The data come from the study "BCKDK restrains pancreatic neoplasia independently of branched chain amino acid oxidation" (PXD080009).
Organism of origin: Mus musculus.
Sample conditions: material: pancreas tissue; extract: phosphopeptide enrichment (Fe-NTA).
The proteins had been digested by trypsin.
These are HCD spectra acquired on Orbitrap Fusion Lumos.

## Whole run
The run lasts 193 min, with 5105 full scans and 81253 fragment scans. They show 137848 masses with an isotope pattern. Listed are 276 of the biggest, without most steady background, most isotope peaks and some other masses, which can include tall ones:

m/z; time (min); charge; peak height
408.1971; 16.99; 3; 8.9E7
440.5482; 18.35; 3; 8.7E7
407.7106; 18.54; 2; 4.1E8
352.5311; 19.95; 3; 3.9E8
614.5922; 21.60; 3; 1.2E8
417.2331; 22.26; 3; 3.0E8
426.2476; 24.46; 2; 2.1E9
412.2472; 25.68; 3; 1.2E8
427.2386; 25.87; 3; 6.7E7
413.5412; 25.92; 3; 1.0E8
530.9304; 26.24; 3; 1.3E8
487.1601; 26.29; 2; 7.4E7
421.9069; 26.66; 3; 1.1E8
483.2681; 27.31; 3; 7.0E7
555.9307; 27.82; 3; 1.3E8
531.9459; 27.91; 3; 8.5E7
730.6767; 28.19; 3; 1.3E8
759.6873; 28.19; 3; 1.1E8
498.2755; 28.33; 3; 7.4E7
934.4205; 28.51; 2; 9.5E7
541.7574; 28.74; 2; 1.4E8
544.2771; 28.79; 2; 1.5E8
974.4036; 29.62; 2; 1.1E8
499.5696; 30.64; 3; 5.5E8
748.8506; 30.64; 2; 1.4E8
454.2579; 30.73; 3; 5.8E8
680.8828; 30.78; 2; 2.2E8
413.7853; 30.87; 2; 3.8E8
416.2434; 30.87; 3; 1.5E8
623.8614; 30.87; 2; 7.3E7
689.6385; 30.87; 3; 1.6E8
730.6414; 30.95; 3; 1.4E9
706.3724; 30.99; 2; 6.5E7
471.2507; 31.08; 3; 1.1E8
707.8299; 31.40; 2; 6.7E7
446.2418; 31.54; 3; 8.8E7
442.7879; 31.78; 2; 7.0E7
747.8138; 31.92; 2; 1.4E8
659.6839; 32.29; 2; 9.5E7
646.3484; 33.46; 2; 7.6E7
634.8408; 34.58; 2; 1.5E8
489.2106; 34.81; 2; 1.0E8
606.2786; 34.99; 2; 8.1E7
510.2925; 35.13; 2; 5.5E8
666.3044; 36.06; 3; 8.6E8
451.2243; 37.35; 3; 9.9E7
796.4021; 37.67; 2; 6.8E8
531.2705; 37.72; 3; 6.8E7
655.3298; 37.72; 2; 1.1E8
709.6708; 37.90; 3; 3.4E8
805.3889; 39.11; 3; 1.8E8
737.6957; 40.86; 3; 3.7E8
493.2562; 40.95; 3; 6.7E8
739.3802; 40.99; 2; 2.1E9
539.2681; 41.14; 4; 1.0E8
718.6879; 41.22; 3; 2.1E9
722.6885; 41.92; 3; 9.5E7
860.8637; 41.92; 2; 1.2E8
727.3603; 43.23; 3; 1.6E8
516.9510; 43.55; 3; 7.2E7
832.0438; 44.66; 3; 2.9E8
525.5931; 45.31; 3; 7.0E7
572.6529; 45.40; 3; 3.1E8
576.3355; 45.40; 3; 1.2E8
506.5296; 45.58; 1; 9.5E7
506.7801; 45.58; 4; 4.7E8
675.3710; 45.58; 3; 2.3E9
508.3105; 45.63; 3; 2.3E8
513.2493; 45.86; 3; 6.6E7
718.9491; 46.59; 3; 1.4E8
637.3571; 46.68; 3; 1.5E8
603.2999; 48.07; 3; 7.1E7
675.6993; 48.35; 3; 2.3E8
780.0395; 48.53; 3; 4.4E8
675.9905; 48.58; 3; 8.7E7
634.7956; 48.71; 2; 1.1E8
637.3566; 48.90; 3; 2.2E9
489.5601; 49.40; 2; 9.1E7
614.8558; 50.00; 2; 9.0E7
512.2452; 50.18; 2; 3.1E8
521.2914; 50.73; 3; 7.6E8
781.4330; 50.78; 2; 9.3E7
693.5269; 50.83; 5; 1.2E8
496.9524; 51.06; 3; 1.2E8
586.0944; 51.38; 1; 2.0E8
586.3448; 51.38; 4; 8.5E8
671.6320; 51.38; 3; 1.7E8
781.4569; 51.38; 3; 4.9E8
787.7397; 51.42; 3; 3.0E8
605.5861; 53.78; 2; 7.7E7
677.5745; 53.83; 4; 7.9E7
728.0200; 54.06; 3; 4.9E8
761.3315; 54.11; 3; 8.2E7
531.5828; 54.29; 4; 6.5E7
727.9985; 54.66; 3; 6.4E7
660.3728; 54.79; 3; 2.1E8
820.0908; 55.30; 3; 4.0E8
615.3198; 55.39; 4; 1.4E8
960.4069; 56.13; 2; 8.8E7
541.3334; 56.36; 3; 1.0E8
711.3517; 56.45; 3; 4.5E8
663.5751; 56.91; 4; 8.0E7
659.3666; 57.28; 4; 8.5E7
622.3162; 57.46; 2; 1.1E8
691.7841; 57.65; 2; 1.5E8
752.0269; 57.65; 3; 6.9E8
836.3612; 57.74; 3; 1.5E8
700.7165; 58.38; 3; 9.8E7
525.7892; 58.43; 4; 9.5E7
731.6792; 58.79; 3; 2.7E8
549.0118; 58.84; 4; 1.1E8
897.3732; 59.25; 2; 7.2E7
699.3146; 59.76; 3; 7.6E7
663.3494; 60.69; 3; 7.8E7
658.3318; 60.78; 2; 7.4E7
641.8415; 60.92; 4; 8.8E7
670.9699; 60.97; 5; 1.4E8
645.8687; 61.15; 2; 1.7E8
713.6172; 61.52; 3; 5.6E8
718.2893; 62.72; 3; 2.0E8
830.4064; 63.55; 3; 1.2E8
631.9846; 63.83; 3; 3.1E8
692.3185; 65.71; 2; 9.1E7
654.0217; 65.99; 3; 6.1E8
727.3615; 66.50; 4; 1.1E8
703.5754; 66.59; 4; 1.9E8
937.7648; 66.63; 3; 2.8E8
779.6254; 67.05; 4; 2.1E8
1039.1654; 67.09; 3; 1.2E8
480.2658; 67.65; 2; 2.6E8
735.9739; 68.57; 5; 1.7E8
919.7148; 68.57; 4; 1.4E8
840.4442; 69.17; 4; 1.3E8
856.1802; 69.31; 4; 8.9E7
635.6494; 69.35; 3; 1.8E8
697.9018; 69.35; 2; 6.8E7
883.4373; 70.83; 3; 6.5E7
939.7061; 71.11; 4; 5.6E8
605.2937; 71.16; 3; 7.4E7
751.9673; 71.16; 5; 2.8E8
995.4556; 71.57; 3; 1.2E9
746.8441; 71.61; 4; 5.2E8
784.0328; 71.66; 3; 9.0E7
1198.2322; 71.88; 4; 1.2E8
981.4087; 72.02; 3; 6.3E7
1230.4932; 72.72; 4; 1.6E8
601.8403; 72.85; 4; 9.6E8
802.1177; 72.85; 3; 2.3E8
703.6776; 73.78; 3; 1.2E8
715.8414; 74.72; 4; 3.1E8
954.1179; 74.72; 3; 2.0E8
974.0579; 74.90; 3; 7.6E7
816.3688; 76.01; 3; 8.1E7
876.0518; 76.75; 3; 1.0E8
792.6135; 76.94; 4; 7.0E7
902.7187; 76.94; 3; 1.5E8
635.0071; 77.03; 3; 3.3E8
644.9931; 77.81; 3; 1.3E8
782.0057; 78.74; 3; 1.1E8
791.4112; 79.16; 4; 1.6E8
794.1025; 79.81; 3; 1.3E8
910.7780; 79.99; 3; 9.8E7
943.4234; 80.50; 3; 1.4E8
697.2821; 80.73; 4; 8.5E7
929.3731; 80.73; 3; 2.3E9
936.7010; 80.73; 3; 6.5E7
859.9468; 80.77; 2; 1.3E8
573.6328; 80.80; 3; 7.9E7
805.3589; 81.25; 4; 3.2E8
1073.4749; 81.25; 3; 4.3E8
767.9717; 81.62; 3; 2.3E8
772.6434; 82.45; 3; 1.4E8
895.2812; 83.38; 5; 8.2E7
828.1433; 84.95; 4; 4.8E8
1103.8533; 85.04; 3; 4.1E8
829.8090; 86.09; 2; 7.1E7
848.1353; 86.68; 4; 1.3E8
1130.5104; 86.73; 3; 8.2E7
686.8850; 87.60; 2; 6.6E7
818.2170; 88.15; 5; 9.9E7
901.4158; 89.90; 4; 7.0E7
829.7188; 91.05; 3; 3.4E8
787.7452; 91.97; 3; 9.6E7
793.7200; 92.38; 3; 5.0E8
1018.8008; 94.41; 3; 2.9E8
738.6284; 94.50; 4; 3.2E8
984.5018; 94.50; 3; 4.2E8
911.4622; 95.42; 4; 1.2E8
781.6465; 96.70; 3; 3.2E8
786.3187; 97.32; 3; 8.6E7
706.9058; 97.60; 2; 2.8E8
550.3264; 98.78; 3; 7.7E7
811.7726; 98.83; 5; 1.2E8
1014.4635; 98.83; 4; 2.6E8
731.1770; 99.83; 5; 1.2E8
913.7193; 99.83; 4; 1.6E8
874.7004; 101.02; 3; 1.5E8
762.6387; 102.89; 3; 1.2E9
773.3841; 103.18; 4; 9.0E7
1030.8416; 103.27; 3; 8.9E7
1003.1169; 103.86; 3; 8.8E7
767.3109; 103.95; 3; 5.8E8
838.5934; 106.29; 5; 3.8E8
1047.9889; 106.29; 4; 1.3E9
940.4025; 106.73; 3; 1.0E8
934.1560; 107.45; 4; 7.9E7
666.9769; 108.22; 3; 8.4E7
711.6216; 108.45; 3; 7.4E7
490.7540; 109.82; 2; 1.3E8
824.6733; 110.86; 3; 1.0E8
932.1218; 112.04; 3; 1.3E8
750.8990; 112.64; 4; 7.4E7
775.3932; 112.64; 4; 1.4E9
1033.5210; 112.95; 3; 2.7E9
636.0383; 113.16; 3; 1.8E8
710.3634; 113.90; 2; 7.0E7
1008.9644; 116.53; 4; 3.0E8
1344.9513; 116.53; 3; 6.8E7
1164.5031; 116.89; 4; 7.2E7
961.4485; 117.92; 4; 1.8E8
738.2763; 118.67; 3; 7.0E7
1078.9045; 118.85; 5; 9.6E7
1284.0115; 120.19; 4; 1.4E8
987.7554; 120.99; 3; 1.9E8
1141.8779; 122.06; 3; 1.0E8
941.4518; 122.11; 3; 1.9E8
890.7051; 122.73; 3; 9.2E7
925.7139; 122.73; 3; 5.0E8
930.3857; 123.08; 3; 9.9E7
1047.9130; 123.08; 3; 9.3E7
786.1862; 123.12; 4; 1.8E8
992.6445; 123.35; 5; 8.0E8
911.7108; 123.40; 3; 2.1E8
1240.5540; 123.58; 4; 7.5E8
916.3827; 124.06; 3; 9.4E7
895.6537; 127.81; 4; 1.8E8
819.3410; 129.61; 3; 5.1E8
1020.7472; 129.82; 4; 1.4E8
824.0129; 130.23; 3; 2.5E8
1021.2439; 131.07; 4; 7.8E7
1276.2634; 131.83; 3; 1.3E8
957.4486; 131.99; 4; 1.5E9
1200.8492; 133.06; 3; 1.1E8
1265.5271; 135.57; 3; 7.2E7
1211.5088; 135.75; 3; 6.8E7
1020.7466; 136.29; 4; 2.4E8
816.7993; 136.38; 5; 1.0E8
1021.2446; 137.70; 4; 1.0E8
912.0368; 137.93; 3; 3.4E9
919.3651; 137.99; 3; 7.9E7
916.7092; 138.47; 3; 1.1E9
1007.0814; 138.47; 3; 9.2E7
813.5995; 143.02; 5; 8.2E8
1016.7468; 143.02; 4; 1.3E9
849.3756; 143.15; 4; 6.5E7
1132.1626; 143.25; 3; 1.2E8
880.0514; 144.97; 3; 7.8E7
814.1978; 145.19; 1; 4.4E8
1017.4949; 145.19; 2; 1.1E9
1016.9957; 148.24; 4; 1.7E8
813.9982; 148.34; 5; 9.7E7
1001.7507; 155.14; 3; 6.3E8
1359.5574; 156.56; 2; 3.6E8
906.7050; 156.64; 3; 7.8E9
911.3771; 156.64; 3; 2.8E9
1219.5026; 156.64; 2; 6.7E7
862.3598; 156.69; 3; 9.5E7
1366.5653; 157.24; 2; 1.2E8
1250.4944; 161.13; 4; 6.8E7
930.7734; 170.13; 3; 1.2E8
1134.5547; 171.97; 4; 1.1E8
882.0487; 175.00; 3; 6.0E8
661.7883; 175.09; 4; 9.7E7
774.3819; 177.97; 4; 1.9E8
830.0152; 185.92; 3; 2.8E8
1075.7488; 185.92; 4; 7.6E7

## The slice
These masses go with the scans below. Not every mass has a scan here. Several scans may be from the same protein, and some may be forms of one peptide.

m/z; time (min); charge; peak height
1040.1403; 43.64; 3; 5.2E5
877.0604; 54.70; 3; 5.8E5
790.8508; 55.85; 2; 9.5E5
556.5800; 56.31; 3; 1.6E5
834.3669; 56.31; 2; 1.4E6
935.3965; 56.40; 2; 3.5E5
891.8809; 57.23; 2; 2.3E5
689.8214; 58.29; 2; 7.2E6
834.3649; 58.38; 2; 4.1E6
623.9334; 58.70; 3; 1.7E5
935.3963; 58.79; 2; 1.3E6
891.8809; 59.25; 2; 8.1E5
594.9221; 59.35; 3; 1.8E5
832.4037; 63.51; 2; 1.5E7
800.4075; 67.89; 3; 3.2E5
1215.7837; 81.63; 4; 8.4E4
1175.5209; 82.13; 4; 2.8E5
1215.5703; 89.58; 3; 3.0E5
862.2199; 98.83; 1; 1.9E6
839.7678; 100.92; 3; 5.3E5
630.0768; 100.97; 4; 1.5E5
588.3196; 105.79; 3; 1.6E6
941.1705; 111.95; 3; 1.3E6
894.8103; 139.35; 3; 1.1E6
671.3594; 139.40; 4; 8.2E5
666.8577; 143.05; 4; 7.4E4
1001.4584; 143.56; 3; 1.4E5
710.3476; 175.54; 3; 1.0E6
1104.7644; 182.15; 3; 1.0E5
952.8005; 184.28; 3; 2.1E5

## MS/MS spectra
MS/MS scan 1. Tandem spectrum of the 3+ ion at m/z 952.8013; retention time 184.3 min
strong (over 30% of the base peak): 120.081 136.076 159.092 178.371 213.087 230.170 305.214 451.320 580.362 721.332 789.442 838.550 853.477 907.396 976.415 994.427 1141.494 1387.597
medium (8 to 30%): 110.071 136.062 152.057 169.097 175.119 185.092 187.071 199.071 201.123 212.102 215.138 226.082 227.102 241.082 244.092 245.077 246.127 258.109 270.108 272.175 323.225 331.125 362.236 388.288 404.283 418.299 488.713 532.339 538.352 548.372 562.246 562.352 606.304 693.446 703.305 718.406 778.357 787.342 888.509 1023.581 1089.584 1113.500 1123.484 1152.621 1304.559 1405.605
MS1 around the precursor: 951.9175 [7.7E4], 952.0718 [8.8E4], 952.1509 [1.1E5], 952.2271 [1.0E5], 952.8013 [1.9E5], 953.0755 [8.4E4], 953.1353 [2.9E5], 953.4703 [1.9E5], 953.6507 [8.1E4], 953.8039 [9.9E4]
Leading candidate: (+304.21)-GEDDGESFYTWLEGLC(+57.02)LEK(+304.21) (0.99)
Protein: ERO1-like protein beta (Ero1b, Q8R2E9)
Peak labels: 120.081 imm F | 136.076 imm Y | 159.092 imm W | 187.071 GE internal | 245.077 ED internal | 305.214 cleaved tag | 362.236 b1 | 451.320 y1 | 562.352 y2-H2O | 580.362 y2 | 606.304 b3 | 693.446 y3 | 721.332 b4 | 778.357 b5 | 853.477 y4 | 907.396 b6 | 976.415 b7-H2O | 994.427 b7 | 1023.581 y6 | 1113.500 a8 | 1123.484 b8-H2O | 1141.494 b8 | 1152.621 y7 | 1304.559 b9 | 1387.597 b10-H2O | 1405.605 b10

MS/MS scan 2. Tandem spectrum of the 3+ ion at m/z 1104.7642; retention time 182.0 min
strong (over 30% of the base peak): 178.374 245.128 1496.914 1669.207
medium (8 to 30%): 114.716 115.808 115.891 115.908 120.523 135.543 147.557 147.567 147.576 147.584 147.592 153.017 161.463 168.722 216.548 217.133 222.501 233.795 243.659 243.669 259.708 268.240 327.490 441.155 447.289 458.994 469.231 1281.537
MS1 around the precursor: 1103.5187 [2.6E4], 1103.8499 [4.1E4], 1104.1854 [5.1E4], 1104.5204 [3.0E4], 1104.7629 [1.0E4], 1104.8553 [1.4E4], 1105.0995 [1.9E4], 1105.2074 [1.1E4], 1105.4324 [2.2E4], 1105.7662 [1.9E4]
Leading candidate: no peptide assigned

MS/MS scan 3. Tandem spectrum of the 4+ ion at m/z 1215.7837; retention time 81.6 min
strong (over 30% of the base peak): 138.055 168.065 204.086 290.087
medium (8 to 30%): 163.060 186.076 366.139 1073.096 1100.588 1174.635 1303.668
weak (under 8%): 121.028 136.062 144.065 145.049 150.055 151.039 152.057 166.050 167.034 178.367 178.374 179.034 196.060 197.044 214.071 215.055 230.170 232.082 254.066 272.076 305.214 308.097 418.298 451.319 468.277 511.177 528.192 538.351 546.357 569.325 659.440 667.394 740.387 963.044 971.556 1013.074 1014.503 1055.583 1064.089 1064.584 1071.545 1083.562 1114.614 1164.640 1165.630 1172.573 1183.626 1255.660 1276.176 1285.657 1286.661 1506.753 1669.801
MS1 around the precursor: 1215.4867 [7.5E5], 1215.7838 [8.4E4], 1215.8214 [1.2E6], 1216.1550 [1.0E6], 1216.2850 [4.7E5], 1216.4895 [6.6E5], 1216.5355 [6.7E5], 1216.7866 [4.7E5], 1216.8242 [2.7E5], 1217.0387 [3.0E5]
Leading candidate: (+304.21)-LGAINSTLSNESK(+304.21) plus an N-glycan near 2918 Da; its composition is open (0.90)
Protein: ERO1-like protein beta (Ero1b, Q8R2E9)
Peak labels: 138.055 ox HexNAc fragment | 144.065 ox HexNAc fragment | 168.065 ox HexNAc-2H2O | 186.076 ox HexNAc-H2O | 204.086 ox HexNAc | 290.087 ox NeuGc-H2O | 305.214 cleaved tag | 308.097 ox NeuGc | 366.139 ox HexHexNAc | 418.298 b1 | 451.319 y1 | 528.192 ox Hex2HexNAc | 538.351 y2 | 546.357 b3 | 659.440 b4 | 667.394 y3 | 971.556 Y0²⁺ | 1064.584 y7-H2O | 1073.096 Y1²⁺ | 1174.635 Y2²⁺ | 1255.660 Y3²⁺

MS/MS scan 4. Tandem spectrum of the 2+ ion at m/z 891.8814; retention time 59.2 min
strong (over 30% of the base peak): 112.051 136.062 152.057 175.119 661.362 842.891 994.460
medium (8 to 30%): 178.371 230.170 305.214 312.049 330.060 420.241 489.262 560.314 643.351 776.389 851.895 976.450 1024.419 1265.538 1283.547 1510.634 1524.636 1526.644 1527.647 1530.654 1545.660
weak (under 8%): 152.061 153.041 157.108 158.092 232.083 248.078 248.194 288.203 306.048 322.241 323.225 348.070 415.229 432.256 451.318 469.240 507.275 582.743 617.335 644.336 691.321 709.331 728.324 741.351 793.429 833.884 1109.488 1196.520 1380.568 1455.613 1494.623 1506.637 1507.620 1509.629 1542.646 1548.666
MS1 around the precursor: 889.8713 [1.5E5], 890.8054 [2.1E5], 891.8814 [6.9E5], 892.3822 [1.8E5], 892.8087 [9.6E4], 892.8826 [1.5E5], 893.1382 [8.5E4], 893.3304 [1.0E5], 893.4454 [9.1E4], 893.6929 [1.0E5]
Leading candidate: (+304.21)-DS(+79.97)SDSMDTGAGSIR (0.85); or (+304.21)-DSS(+79.97)DSMDTGAGSIR (0.15)
Protein: ATPase inhibitor, mitochondrial (Atp5if1, O35143)
Peak labels, assuming the first: 157.108 y1-H2O | 158.092 y1-NH3 | 175.119 y1 | 288.203 y2 | 305.214 cleaved tag | 415.229 y4-NH3 | 420.241 b1 | 432.256 y4 | 489.262 b2-H3PO4 | 560.314 y6 | 643.351 y7-H2O | 644.336 y7-NH3 | 661.362 y7 | 691.321 b4-H3PO4 | 776.389 y8 | 842.891 parent-H3PO4²⁺ | 976.450 y10-H2O | 994.460 y10 | 1024.419 b7-H3PO4 | 1109.488 y11 | 1196.520 y12 | 1265.538 y13-H3PO4

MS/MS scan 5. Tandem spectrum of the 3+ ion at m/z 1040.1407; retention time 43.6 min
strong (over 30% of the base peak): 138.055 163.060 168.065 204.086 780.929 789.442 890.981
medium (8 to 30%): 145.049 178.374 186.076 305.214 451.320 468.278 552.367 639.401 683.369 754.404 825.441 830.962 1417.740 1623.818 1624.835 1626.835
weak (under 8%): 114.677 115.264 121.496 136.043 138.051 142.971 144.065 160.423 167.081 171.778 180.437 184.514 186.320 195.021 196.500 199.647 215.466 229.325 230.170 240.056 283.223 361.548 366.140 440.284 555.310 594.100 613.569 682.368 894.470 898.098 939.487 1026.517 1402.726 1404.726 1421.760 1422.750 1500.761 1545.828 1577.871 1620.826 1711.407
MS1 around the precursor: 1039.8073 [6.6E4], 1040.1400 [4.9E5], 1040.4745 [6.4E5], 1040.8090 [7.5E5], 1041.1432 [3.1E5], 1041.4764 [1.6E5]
Leading candidate: (+304.21)-YSQAAN(+1540.53)STK(+304.21) (0.90)
Protein: ERO1-like protein beta (Ero1b, Q8R2E9)
Peak labels: 138.055 ox HexNAc fragment | 144.065 ox HexNAc fragment | 168.065 ox HexNAc-2H2O | 186.076 ox HexNAc-H2O | 204.086 ox HexNAc | 305.214 cleaved tag | 366.140 ox HexHexNAc | 440.284 a1 | 451.320 y1 | 468.278 b1 | 552.367 y2 | 555.310 b2 | 639.401 y3 | 683.369 b3 | 754.404 b4 | 789.442 Y0²⁺ | 825.441 b5 | 890.981 Y1²⁺ | 939.487 b6 | 1026.517 b7 | 1577.871 Y0

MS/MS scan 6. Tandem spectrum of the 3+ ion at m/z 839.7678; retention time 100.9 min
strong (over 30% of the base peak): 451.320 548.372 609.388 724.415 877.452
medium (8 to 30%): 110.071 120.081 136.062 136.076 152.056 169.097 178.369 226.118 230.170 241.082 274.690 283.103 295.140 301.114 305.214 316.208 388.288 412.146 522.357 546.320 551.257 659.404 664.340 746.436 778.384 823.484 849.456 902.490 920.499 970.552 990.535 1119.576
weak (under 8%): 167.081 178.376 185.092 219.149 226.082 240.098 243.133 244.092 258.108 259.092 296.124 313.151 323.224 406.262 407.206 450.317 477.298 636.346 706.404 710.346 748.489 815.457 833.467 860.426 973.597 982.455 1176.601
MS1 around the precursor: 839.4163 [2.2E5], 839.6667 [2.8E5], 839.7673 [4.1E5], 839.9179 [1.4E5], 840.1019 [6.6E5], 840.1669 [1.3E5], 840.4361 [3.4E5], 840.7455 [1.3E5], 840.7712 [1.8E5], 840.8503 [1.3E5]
Leading candidate: LGEHNINVLEGNEQFVDSAK(+304.21) (0.99)
Protein: Anionic trypsin-2 (Prss2, P07146)
Peak labels: 110.071 imm H | 120.081 imm F | 226.082 NE-H2O internal | 240.098 EQ-H2O internal | 243.133 LE internal | 244.092 NE internal | 258.108 EQ internal | 283.103 EGN-H2O internal | 301.114 EGN internal | 305.214 cleaved tag | 451.320 y1 | 522.357 y2 | 551.257 b5 | 609.388 y3 | 636.346 a6 | 664.340 b6 | 706.404 y4-H2O | 710.346 b13²⁺ | 724.415 y4 | 778.384 b7 | 823.484 y5 | 849.456 a8 | 860.426 b8-NH3 | 877.452 b8 | 970.552 y6 | 990.535 b9 | 1119.576 b10 | 1176.601 b11

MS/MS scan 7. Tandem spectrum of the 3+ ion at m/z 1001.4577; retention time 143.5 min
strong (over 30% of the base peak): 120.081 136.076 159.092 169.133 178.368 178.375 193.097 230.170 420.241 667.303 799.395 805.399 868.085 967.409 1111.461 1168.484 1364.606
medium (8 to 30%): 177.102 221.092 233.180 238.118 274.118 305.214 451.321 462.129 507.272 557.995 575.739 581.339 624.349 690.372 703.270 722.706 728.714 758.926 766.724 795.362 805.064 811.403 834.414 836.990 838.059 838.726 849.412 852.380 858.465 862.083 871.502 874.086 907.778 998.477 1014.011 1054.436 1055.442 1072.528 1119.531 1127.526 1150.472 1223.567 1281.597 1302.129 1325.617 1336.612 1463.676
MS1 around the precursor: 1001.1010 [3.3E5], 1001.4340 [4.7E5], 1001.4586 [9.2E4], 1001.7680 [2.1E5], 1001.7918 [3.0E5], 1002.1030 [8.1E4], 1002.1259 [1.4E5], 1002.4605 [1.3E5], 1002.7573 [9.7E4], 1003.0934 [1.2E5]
Leading candidate: (+304.21)-DSC(+57.02)QGDSGGPVVC(+57.02)NGELQGIVSWGYG (0.90)
Protein: Anionic trypsin-2 (Prss2, P07146)
Peak labels: 136.076 imm Y | 159.092 imm W | 221.092 y2-H2O | 305.214 cleaved tag | 420.241 b1 | 507.272 b2 | 667.303 b3 | 795.362 b4 | 852.380 b5 | 967.409 b6 | 1054.436 b7 | 1055.442 b7 13C | 1111.461 b8 | 1150.472 b9-H2O | 1168.484 b9 | 1336.612 a11 | 1364.606 b11 | 1463.676 b12

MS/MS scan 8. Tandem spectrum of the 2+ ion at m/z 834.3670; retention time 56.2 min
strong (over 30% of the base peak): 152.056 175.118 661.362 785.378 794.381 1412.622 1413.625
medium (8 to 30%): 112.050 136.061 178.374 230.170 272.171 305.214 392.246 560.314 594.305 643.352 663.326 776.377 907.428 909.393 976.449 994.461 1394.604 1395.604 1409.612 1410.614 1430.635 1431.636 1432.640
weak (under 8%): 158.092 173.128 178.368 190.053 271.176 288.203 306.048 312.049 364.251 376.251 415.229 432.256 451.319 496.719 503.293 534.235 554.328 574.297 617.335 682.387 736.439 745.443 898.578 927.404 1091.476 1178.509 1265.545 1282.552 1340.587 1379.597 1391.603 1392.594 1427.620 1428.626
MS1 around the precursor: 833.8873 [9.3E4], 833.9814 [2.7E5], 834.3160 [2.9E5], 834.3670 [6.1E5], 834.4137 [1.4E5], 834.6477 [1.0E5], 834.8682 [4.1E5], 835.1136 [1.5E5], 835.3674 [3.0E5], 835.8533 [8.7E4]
Against scan 4, the neutral mass is about 115.03 Da lighter. Shared peaks include that scan's y1, y2, y4, y6 and y7.
Leading candidate: (+304.21)-SSDS(+79.97)MDTGAGSIR (0.98)
Protein: ATPase inhibitor, mitochondrial (Atp5if1, O35143)
Peak labels: 158.092 y1-NH3 | 175.118 y1 | 271.176 y2-NH3 | 288.203 y2 | 305.214 cleaved tag | 364.251 a1 | 392.246 b1 | 415.229 y4-NH3 | 432.256 y4 | 503.293 y5 | 560.314 y6 | 594.305 b3 | 643.352 y7-H2O | 661.362 y7 | 663.326 b4-H3PO4 | 785.378 parent-H3PO4²⁺ | 907.428 y9 | 909.393 b6-H3PO4 | 976.449 y10-H3PO4 | 1091.476 y11-H3PO4 | 1178.509 y12-H3PO4 | 1282.552 b11-H3PO4

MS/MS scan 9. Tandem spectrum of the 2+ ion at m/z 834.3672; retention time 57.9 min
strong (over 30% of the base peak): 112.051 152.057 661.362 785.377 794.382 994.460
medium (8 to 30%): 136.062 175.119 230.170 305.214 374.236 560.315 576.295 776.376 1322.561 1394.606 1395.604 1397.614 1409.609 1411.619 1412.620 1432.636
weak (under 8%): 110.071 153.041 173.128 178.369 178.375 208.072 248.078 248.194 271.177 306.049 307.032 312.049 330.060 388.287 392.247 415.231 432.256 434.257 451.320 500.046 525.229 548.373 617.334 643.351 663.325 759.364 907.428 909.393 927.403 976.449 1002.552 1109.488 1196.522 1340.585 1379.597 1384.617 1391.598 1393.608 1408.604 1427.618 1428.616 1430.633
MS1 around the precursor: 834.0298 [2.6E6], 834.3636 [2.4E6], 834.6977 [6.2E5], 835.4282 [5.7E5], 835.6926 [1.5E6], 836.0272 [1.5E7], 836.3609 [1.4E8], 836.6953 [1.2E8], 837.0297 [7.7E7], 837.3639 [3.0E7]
Same precursor as scan 8, but 2 min later. A modification may sit on another residue here, which would move the fragments between the two sites. Recurring here: that scan's b1, y1, y4, y6, y7 and y9.
Leading candidate: (+304.21)-SS(+79.97)DSMDTGAGSIR (0.55); or (+304.21)-S(+79.97)SDSMDTGAGSIR (0.40)
Protein: ATPase inhibitor, mitochondrial (Atp5if1, O35143)
Peak labels, assuming the first: 175.119 y1 | 271.177 y2-NH3 | 305.214 cleaved tag | 392.247 b1 | 415.231 y4-NH3 | 432.256 y4 | 560.315 y6 | 576.295 b3-H3PO4 | 643.351 y7-H2O | 661.362 y7 | 663.325 b4-H3PO4 | 759.364 y8-NH3 | 785.377 parent-H3PO4²⁺ | 907.428 y9 | 909.393 b6-H3PO4 | 976.449 y10-H2O | 994.460 y10 | 1109.488 y11

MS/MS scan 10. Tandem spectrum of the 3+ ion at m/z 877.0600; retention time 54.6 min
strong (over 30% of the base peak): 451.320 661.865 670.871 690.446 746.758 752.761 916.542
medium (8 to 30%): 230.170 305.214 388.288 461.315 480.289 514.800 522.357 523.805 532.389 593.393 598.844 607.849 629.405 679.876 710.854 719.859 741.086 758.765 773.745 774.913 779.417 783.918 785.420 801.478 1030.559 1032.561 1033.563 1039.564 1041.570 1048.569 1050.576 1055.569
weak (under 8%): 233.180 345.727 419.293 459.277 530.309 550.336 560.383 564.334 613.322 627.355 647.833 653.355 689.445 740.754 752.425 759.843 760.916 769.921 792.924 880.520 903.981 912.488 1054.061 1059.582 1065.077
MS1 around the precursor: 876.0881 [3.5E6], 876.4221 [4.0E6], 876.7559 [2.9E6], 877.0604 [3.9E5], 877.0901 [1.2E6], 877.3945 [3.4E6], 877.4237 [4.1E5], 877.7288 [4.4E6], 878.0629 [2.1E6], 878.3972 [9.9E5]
Leading candidate: unassigned

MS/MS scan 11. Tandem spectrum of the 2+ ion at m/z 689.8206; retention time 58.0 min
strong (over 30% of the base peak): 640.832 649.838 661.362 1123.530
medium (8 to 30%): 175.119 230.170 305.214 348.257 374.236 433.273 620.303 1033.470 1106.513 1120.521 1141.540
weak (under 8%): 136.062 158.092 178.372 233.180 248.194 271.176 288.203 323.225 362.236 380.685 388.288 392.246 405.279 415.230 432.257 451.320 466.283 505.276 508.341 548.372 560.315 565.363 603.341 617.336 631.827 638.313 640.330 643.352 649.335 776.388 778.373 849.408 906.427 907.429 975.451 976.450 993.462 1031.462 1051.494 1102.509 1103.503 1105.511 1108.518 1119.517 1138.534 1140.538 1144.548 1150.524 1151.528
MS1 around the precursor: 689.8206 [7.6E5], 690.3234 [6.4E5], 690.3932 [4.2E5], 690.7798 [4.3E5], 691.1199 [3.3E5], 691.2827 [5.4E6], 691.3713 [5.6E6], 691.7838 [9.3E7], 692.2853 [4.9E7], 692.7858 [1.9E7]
Against scan 8, the neutral mass is about 289.09 Da lighter. Shared peaks include scan 8's y1, y2, y4, y6, y7 and y9.
Leading candidate: (+304.21)-S(+79.97)MDTGAGSIR (0.99)
Protein: ATPase inhibitor, mitochondrial (Atp5if1, O35143)
Peak labels: 158.092 y1-NH3 | 175.119 y1 | 271.176 y2-NH3 | 288.203 y2 | 305.214 cleaved tag | 415.230 y4-NH3 | 432.257 y4 | 505.276 b2-H3PO4 | 560.315 y6 | 620.303 b3-H3PO4 | 640.832 parent-H3PO4²⁺ | 643.352 y7-H2O | 661.362 y7 | 776.388 y8 | 778.373 b5-H3PO4 | 849.408 b6-H3PO4 | 906.427 b7-H3PO4 | 907.429 y9 | 993.462 b8-H3PO4

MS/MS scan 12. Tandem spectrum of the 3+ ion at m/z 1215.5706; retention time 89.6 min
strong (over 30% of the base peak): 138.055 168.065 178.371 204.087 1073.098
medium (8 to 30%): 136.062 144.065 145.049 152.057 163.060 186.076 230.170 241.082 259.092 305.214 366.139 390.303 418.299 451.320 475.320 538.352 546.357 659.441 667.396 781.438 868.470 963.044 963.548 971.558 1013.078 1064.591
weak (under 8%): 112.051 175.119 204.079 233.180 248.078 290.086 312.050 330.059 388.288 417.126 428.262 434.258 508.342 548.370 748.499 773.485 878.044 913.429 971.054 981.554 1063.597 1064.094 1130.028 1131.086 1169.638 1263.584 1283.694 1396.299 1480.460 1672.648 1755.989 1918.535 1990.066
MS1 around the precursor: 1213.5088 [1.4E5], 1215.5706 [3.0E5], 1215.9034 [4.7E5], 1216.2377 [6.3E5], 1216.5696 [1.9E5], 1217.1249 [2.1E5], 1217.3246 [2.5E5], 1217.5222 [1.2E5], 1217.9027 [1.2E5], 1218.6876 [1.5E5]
Leading candidate: (+304.21)-LGAINSTLSNESK(+304.21) and an N-glycan of composition HexNAc2Hex8 (+1702.581 Da), position not fixed by the fragments (0.90)
Protein: ERO1-like protein beta (Ero1b, Q8R2E9)
Peak labels: 138.055 ox HexNAc fragment | 144.065 ox HexNAc fragment | 168.065 ox HexNAc-2H2O | 186.076 ox HexNAc-H2O | 204.087 ox HexNAc | 305.214 cleaved tag | 366.139 ox HexHexNAc | 390.303 a1 | 418.299 b1 | 451.320 y1 | 475.320 b2 | 538.352 y2 | 546.357 b3 | 659.441 b4 | 667.396 y3 | 773.485 b5 | 781.438 y4 | 868.470 y5 | 963.548 y6-H2O | 971.558 Y0²⁺ | 981.554 y6 | 1064.591 y7-H2O | 1073.098 Y1²⁺ | 1169.638 y8

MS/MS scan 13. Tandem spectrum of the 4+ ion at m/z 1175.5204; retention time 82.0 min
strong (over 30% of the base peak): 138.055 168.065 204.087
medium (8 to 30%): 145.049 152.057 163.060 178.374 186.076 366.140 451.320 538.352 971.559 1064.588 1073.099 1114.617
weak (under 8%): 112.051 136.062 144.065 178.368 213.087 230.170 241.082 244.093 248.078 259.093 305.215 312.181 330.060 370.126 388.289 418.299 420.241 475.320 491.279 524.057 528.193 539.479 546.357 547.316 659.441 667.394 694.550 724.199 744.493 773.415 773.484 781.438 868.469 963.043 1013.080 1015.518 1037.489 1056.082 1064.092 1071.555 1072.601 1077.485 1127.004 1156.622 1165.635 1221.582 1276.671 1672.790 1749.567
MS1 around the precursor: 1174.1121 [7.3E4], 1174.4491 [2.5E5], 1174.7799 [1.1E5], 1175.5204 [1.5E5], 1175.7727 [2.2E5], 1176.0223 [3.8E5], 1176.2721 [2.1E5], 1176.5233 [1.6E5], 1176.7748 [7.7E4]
Leading candidate: (+304.21)-LGAINSTLSNESK(+304.21) plus an N-glycan near 2757 Da; its composition is open (0.90)
Protein: ERO1-like protein beta (Ero1b, Q8R2E9)
Peak labels: 138.055 ox HexNAc fragment | 144.065 ox HexNAc fragment | 168.065 ox HexNAc-2H2O | 186.076 ox HexNAc-H2O | 204.087 ox HexNAc | 244.093 NE internal | 305.215 cleaved tag | 366.140 ox HexHexNAc | 418.299 b1 | 451.320 y1 | 475.320 b2 | 491.279 y6²⁺ | 528.193 ox Hex2HexNAc | 538.352 y2 | 546.357 b3 | 659.441 b4 | 667.394 y3 | 773.484 b5 | 781.438 y4 | 868.469 y5 | 971.559 Y0²⁺ | 1064.588 y7-H2O | 1073.099 Y1²⁺

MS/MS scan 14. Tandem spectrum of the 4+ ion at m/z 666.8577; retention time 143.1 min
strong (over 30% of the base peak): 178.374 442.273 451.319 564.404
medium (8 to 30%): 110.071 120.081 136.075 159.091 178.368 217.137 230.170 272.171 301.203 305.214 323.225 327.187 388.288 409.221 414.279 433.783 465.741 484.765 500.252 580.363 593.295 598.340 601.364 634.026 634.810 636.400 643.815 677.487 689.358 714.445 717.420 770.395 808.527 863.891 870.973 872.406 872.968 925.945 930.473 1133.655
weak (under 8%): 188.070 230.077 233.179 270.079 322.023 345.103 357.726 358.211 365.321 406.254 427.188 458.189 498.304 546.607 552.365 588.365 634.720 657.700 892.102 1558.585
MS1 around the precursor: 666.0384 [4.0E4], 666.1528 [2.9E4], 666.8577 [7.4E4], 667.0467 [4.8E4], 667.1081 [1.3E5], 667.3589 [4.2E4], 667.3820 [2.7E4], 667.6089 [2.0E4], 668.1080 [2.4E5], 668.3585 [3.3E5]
Leading candidate: (+304.21)-HPNYNS(-18.01)WTLDNDIMLIK(+304.21) (0.90)
Protein: Anionic trypsin-2 (Prss2, P07146)
Peak labels: 110.071 imm H | 136.075 imm Y | 159.091 imm W | 230.077 DN internal | 305.214 cleaved tag | 327.187 b3²⁺ | 345.103 DND internal | 414.279 a1 | 442.273 b1 | 451.319 y1 | 458.189 LDND internal | 465.741 b5²⁺ | 500.252 b6²⁺ | 564.404 y2 | 593.295 b7²⁺ | 634.810 b8-H2O²⁺ | 643.815 b8²⁺ | 677.487 y3 | 808.527 y4 | 863.891 b12-NH3²⁺ | 872.406 b12²⁺ | 930.473 b5 | 1133.655 y7-NH3

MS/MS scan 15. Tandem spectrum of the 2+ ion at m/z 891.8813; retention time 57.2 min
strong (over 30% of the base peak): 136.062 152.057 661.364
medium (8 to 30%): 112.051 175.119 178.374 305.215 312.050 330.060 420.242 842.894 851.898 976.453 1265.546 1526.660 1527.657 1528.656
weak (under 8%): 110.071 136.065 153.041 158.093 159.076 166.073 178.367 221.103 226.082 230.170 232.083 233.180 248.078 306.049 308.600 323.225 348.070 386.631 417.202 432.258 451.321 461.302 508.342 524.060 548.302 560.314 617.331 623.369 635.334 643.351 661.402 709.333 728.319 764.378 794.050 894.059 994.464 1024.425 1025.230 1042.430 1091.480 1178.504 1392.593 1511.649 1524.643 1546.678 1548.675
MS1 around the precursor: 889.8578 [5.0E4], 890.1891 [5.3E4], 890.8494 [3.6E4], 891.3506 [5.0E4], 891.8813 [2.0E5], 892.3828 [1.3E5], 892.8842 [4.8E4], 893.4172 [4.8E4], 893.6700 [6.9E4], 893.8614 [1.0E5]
Same precursor as scan 4, but 2 min earlier. A modification may sit on another residue here, which would move the fragments between the two sites. The peaks in common include that scan's b1, y1, y4, y6 and y7.
Leading candidate: (+304.21)-DSSDS(+79.97)MDTGAGSIR (0.85); or (+304.21)-DSS(+79.97)DSMDTGAGSIR (0.05)
Protein: ATPase inhibitor, mitochondrial (Atp5if1, O35143)
Peak labels, assuming the first: 158.093 y1-NH3 | 175.119 y1 | 305.215 cleaved tag | 420.242 b1 | 432.258 y4 | 560.314 y6 | 643.351 y7-H2O | 661.364 y7 | 709.333 b4 | 842.894 parent-H3PO4²⁺ | 976.453 y10-H3PO4 | 1024.425 b7-H3PO4 | 1091.480 y11-H3PO4 | 1178.504 y12-H3PO4 | 1265.546 y13-H3PO4

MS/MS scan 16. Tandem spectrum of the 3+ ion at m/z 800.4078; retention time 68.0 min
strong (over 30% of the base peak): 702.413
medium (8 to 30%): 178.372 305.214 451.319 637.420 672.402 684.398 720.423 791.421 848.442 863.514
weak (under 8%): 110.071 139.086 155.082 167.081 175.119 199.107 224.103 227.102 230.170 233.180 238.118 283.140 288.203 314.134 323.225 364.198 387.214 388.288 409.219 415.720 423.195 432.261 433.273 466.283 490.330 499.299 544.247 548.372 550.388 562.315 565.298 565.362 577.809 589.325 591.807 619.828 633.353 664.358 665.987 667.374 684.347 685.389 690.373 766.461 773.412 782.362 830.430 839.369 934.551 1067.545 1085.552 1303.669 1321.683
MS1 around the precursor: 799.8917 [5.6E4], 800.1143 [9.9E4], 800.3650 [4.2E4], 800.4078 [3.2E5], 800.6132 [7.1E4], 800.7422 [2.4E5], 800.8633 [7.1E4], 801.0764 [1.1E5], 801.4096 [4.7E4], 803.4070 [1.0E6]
Leading candidate: (+304.21)-QEAGTGPAS(+79.97)PGQAPESVK(+304.21) (0.99)
Protein: Krueppel-like factor 15 (Klf15, Q9EPW2)
Peak labels: 283.140 PGQ internal | 305.214 cleaved tag | 314.134 PES internal | 432.261 y5²⁺ | 433.273 b1 | 451.319 y1 | 550.388 y2 | 562.315 b2 | 633.353 b3 | 637.420 y3 | 690.373 b4 | 766.461 y4 | 773.412 b5-H2O | 791.421 b5 | 830.430 b6-H2O | 848.442 b6 | 863.514 y5 | 934.551 y6 | 1085.552 b9-H3PO4

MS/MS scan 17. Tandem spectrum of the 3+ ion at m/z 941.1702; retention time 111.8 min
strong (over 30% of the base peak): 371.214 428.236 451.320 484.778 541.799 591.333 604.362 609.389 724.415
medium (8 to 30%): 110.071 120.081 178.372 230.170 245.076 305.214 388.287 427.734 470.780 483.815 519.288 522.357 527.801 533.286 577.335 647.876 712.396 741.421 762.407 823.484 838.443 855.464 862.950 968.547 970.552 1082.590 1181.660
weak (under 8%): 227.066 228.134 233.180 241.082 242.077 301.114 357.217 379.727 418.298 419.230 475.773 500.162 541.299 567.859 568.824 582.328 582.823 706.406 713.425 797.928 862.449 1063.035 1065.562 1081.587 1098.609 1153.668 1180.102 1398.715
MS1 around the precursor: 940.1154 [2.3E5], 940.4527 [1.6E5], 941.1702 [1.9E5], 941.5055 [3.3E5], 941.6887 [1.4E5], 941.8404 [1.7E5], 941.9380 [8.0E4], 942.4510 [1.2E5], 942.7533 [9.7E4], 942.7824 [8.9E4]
Relative to scan 6, this peptide measures about 304.21 Da heavier. Recurring here: that scan's y1, y2, y3, y4, y5 and y6. Shifted by that mass, divided by the ion's charge: that scan's b5 to 855.464, b6 to 968.547, b7 to 1082.590, b8 to 1181.660, b13²⁺ to 862.449.
Leading candidate: (+304.21)-LGEHNINVLEGNEQFVDSAK(+304.21) (0.99)
Protein: Anionic trypsin-2 (Prss2, P07146)
Peak labels: 110.071 imm H | 120.081 imm F | 228.134 NI internal | 301.114 EGN internal | 305.214 cleaved tag | 371.214 b4²⁺ | 418.298 b1 | 419.230 b5-H2O²⁺ | 428.236 b5²⁺ | 451.320 y1 | 475.773 b6-H2O²⁺ | 484.778 b6²⁺ | 522.357 y2 | 533.286 b7-NH3²⁺ | 541.299 y7-NH3²⁺ | 541.799 b7²⁺ | 582.328 b8-H2O²⁺ | 582.823 b8-NH3²⁺ | 591.333 b8²⁺ | 604.362 b3 | 609.389 y3 | 647.876 b9²⁺ | 706.406 y4-H2O | 712.396 b10²⁺ | 713.425 a4 | 724.415 y4 | 741.421 b4 | 797.928 b12²⁺ | 823.484 y5 | 838.443 b5-NH3 | 855.464 b5 | 862.449 b13²⁺ | 862.950 b13²⁺ 13C | 968.547 b6 | 970.552 y6 | 1065.562 b7-NH3 | 1081.587 y7-NH3 | 1082.590 b7 | 1098.609 y7 | 1153.668 a8 | 1181.660 b8 | 1398.715 y10

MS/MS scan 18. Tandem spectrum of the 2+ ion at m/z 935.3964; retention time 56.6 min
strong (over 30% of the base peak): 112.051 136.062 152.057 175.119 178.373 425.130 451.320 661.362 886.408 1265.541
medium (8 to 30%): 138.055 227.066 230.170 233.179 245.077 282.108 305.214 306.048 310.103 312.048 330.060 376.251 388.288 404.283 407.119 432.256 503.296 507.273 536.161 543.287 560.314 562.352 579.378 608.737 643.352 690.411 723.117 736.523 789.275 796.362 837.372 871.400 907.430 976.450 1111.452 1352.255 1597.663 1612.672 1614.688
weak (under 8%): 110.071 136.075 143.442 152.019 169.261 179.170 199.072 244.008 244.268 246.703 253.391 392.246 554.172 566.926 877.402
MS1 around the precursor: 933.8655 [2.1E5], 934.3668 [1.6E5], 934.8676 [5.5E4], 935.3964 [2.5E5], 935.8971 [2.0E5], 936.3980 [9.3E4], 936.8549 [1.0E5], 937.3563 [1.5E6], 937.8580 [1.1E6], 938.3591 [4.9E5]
Against scan 4, the neutral mass is about 87.03 Da heavier. Recurring here: scan 4's y1, y4, y6 and y7. Moved by the same mass: scan 4's b1 to 507.273 (b2 here).
Leading candidate: (+304.21)-SDSSDS(+79.97)MDTGAGSIR (0.99)
Protein: ATPase inhibitor, mitochondrial (Atp5if1, O35143)
Peak labels: 175.119 y1 | 305.214 cleaved tag | 392.246 b1 | 432.256 y4 | 503.296 y5 | 507.273 b2 | 543.287 y6-NH3 | 560.314 y6 | 643.352 y7-H2O | 661.362 y7 | 796.362 b5 | 886.408 parent-H3PO4²⁺ | 907.430 y9 | 976.450 y10-H3PO4 | 1111.452 b8-H3PO4 | 1265.541 y13-H3PO4

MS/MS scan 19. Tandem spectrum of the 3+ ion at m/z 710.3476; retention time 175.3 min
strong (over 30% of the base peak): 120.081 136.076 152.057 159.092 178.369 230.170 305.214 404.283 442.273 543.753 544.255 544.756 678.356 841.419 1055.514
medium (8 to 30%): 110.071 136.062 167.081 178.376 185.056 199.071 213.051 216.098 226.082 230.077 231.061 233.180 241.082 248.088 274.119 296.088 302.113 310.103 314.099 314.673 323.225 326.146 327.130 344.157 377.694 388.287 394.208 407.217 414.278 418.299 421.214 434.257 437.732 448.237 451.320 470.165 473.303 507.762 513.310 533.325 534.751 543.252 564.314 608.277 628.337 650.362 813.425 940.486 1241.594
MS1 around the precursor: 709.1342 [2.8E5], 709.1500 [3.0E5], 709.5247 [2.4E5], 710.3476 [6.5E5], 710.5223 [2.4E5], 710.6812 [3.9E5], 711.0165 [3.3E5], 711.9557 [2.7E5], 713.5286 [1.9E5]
Leading candidate: (+304.21)-VC(+57.02)NYVDWIQNTIADN (0.99)
Protein: Anionic trypsin-2 (Prss2, P07146)
Peak labels: 136.076 imm Y | 159.092 imm W | 230.077 y2-H2O | 231.061 y2-NH3 | 248.088 y2 | 305.214 cleaved tag | 326.146 QNT-H2O internal | 344.157 QNT internal | 404.283 b1 | 543.252 DWIQ internal | 564.314 b2 | 650.362 a3 | 678.356 b3 | 813.425 a4 | 841.419 b4 | 940.486 b5 | 1055.514 b6 | 1241.594 b7

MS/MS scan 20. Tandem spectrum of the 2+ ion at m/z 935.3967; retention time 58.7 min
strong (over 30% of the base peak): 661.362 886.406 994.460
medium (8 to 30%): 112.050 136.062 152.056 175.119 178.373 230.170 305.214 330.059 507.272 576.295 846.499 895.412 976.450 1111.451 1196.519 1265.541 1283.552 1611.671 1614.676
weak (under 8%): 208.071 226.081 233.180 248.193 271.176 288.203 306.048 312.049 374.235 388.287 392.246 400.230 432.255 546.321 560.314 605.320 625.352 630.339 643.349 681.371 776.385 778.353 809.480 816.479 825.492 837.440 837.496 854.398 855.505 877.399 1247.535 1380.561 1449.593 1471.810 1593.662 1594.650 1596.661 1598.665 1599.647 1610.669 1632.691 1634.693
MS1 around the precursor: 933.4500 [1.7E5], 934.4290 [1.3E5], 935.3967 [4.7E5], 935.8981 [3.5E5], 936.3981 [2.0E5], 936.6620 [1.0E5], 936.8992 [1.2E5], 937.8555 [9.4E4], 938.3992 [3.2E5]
Same precursor as scan 18, but 2 min later. A modification may sit on another residue here, which would move the fragments between the two sites. The peaks in common include that scan's b1, b2, y1, y4, y6 and y7.
Leading candidate: (+304.21)-SDS(+79.97)SDSMDTGAGSIR (0.98)
Protein: ATPase inhibitor, mitochondrial (Atp5if1, O35143)
Peak labels: 175.119 y1 | 271.176 y2-NH3 | 288.203 y2 | 305.214 cleaved tag | 392.246 b1 | 432.255 y4 | 507.272 b2 | 560.314 y6 | 576.295 b3-H3PO4 | 643.349 y7-H2O | 661.362 y7 | 776.385 y8 | 778.353 b5-H3PO4 | 886.406 parent-H3PO4²⁺ | 976.450 y10-H2O | 994.460 y10 | 1111.451 b8-H3PO4 | 1196.519 y12 | 1265.541 y13-H3PO4 | 1380.561 y14-H3PO4

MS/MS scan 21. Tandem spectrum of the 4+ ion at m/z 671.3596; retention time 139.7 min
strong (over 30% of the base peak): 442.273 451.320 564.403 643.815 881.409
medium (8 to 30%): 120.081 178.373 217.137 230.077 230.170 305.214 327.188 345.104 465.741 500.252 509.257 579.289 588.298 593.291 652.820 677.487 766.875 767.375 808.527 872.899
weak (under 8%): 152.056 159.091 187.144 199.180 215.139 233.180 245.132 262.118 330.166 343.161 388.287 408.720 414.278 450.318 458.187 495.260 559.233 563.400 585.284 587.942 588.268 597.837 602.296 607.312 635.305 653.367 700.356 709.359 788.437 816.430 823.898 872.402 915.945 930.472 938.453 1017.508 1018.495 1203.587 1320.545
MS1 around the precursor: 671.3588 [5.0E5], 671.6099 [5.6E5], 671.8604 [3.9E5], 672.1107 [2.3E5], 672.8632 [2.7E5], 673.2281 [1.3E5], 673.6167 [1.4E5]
Relative to scan 14, this peptide measures about 18.01 Da heavier. The peaks in common include scan 14's b1, b3²⁺, b5, b5²⁺, y1, y2, y3 and y4. Moved by the same mass, divided by the ion's charge: that scan's b6²⁺ to 509.257, b7²⁺ to 602.296, b8²⁺ to 652.820, b12²⁺ to 881.409.
Leading candidate: (+304.21)-HPNYNSWTLDNDIMLIK(+304.21) (0.99)
Protein: Anionic trypsin-2 (Prss2, P07146)
Peak labels: 159.091 imm W | 187.144 TL-CO internal | 215.139 TL internal | 217.137 IM-CO internal | 230.077 DN internal | 245.132 IM internal | 305.214 cleaved tag | 327.188 b3²⁺ | 330.166 TLD internal | 343.161 LDN internal | 345.104 DND internal | 408.720 b4²⁺ | 414.278 a1 | 442.273 b1 | 451.320 y1 | 458.187 LDND internal | 465.741 b5²⁺ | 500.252 b6-H2O²⁺ | 509.257 b6²⁺ | 564.403 y2 | 593.291 b7-H2O²⁺ | 602.296 b7²⁺ | 643.815 b8-H2O²⁺ | 652.820 b8²⁺ | 653.367 b3 | 677.487 y3 | 700.356 b9-H2O²⁺ | 709.359 b9²⁺ | 766.875 b10²⁺ | 767.375 b10²⁺ 13C | 788.437 a4 | 808.527 y4 | 816.430 b4 | 823.898 b11²⁺ | 872.402 b12-H2O²⁺ | 872.899 b12-NH3²⁺ | 881.409 b12²⁺ | 930.472 b5 | 1017.508 b6 | 1203.587 b7

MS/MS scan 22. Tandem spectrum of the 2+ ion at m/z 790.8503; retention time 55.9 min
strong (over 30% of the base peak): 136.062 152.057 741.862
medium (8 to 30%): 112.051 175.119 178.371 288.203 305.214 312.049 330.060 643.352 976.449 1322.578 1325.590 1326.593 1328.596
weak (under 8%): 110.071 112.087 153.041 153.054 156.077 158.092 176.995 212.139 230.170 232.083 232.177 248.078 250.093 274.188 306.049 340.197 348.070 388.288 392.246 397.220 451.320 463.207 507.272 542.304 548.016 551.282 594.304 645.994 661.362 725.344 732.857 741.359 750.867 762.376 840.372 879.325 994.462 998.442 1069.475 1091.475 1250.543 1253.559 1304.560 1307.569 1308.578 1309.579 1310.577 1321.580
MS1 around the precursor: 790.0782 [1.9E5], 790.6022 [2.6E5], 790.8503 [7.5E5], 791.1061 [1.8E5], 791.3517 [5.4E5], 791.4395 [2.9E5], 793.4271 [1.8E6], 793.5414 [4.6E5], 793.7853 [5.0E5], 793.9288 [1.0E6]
Compared with scan 8, the neutral mass is about 87.03 Da lighter. Recurring here: scan 8's b1, y1 and y2. Shifted by that mass: scan 8's b3 to 507.272 (b2 here).
Leading candidate: (+304.21)-SDSMDTGAGS(+79.97)IR (0.99)
Protein: ATPase inhibitor, mitochondrial (Atp5if1, O35143)
Peak labels: 112.087 imm R-NH3 | 158.092 y1-NH3 | 175.119 y1 | 288.203 y2 | 305.214 cleaved tag | 392.246 b1 | 507.272 b2 | 542.304 y6-H3PO4 | 594.304 b3 | 643.352 y7-H3PO4 | 725.344 b4 | 741.862 parent-H3PO4²⁺ | 840.372 b5 | 976.449 y10-H3PO4 | 998.442 b7 | 1069.475 b8 | 1091.475 y11-H3PO4

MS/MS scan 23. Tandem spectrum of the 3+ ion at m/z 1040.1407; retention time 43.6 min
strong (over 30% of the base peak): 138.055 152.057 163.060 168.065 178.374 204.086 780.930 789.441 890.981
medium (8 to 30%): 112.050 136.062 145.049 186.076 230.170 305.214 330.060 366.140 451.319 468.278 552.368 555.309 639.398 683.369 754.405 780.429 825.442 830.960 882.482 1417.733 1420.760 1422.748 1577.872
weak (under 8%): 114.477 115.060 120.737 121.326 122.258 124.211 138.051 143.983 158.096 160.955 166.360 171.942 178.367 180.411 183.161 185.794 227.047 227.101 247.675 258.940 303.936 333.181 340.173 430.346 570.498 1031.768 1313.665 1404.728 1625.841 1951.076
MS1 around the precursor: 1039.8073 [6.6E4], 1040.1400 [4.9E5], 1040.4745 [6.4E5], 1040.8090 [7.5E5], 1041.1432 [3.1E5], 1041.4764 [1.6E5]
Leading candidate: (+304.21)-YSQAAN(+1540.53)STK(+304.21) (0.90)
Protein: ERO1-like protein beta (Ero1b, Q8R2E9)
Peak labels: 138.055 ox HexNAc fragment | 168.065 ox HexNAc-2H2O | 186.076 ox HexNAc-H2O | 204.086 ox HexNAc | 305.214 cleaved tag | 366.140 ox HexHexNAc | 451.319 y1 | 468.278 b1 | 552.368 y2 | 555.309 b2 | 639.398 y3 | 683.369 b3 | 754.405 b4 | 789.441 Y0²⁺ | 825.442 b5 | 890.981 Y1²⁺ | 1577.872 Y0

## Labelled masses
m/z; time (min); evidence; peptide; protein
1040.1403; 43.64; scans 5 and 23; (+304.21)-YSQAAN(+1540.53)STK(+304.21); Ero1b
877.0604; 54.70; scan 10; not assigned; -
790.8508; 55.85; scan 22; (+304.21)-SDSMDTGAGS(+79.97)IR; Atp5if1
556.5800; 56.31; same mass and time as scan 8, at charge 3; (+304.21)-SSDS(+79.97)MDTGAGSIR; Atp5if1
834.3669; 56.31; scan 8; (+304.21)-SSDS(+79.97)MDTGAGSIR; Atp5if1
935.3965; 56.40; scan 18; (+304.21)-SDSSDS(+79.97)MDTGAGSIR; Atp5if1
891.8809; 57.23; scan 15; (+304.21)-DSSDS(+79.97)MDTGAGSIR (site uncertain); Atp5if1
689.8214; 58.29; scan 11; (+304.21)-S(+79.97)MDTGAGSIR; Atp5if1
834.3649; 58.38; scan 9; (+304.21)-SS(+79.97)DSMDTGAGSIR (site uncertain); Atp5if1
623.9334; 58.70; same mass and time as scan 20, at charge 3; (+304.21)-SDS(+79.97)SDSMDTGAGSIR; Atp5if1
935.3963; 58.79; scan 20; (+304.21)-SDS(+79.97)SDSMDTGAGSIR; Atp5if1
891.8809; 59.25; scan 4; (+304.21)-DS(+79.97)SDSMDTGAGSIR (site uncertain); Atp5if1
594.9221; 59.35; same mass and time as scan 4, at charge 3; (+304.21)-DS(+79.97)SDSMDTGAGSIR (site uncertain); Atp5if1
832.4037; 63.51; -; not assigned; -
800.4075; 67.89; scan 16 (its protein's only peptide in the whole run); (+304.21)-QEAGTGPAS(+79.97)PGQAPESVK(+304.21); Klf15 (rests on one peptide)
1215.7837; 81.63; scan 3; (+304.21)-LGAINSTLSNESK(+304.21) plus an N-glycan near 2918 Da; its composition is open; Ero1b
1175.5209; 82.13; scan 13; (+304.21)-LGAINSTLSNESK(+304.21), glycosylated (about 2757 Da of glycan, composition uncertain); Ero1b
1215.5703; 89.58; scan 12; (+304.21)-LGAINSTLSNESK(+304.21), carrying an N-glycan of composition HexNAc2Hex8 (+1702.581 Da) at an undetermined site; Ero1b
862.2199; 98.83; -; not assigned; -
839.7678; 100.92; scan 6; LGEHNINVLEGNEQFVDSAK(+304.21); Prss2
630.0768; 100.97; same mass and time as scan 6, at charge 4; LGEHNINVLEGNEQFVDSAK(+304.21); Prss2
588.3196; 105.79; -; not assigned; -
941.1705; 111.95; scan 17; (+304.21)-LGEHNINVLEGNEQFVDSAK(+304.21); Prss2
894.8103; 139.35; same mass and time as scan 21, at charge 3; (+304.21)-HPNYNSWTLDNDIMLIK(+304.21); Prss2
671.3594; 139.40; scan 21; (+304.21)-HPNYNSWTLDNDIMLIK(+304.21); Prss2
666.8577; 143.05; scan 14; (+304.21)-HPNYNS(-18.01)WTLDNDIMLIK(+304.21); Prss2
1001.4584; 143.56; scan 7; (+304.21)-DSC(+57.02)QGDSGGPVVC(+57.02)NGELQGIVSWGYG; Prss2
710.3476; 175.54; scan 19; (+304.21)-VC(+57.02)NYVDWIQNTIADN; Prss2
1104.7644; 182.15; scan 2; not assigned; -
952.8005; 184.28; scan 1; (+304.21)-GEDDGESFYTWLEGLC(+57.02)LEK(+304.21); Ero1b

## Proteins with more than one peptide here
- Scans 1, 3, 5, 12, 13 and 23: 3 peptides of ERO1-like protein beta (Ero1b, Q8R2E9). These scans cover residues 117-125, 136-148 and 225-243 of its 467 residues.
- Scans 4, 8, 9, 11, 15, 18, 20 and 22: 5 peptides of ATPase inhibitor, mitochondrial (Atp5if1, O35143). These scans cover residues 27-41 of its 106 residues.
- Scans 6, 7, 14, 17, 19 and 21: 4 peptides of Anionic trypsin-2 (Prss2, P07146). These scans cover residues 73-92, 96-112, 194-219 and 232-246 of its 246 residues.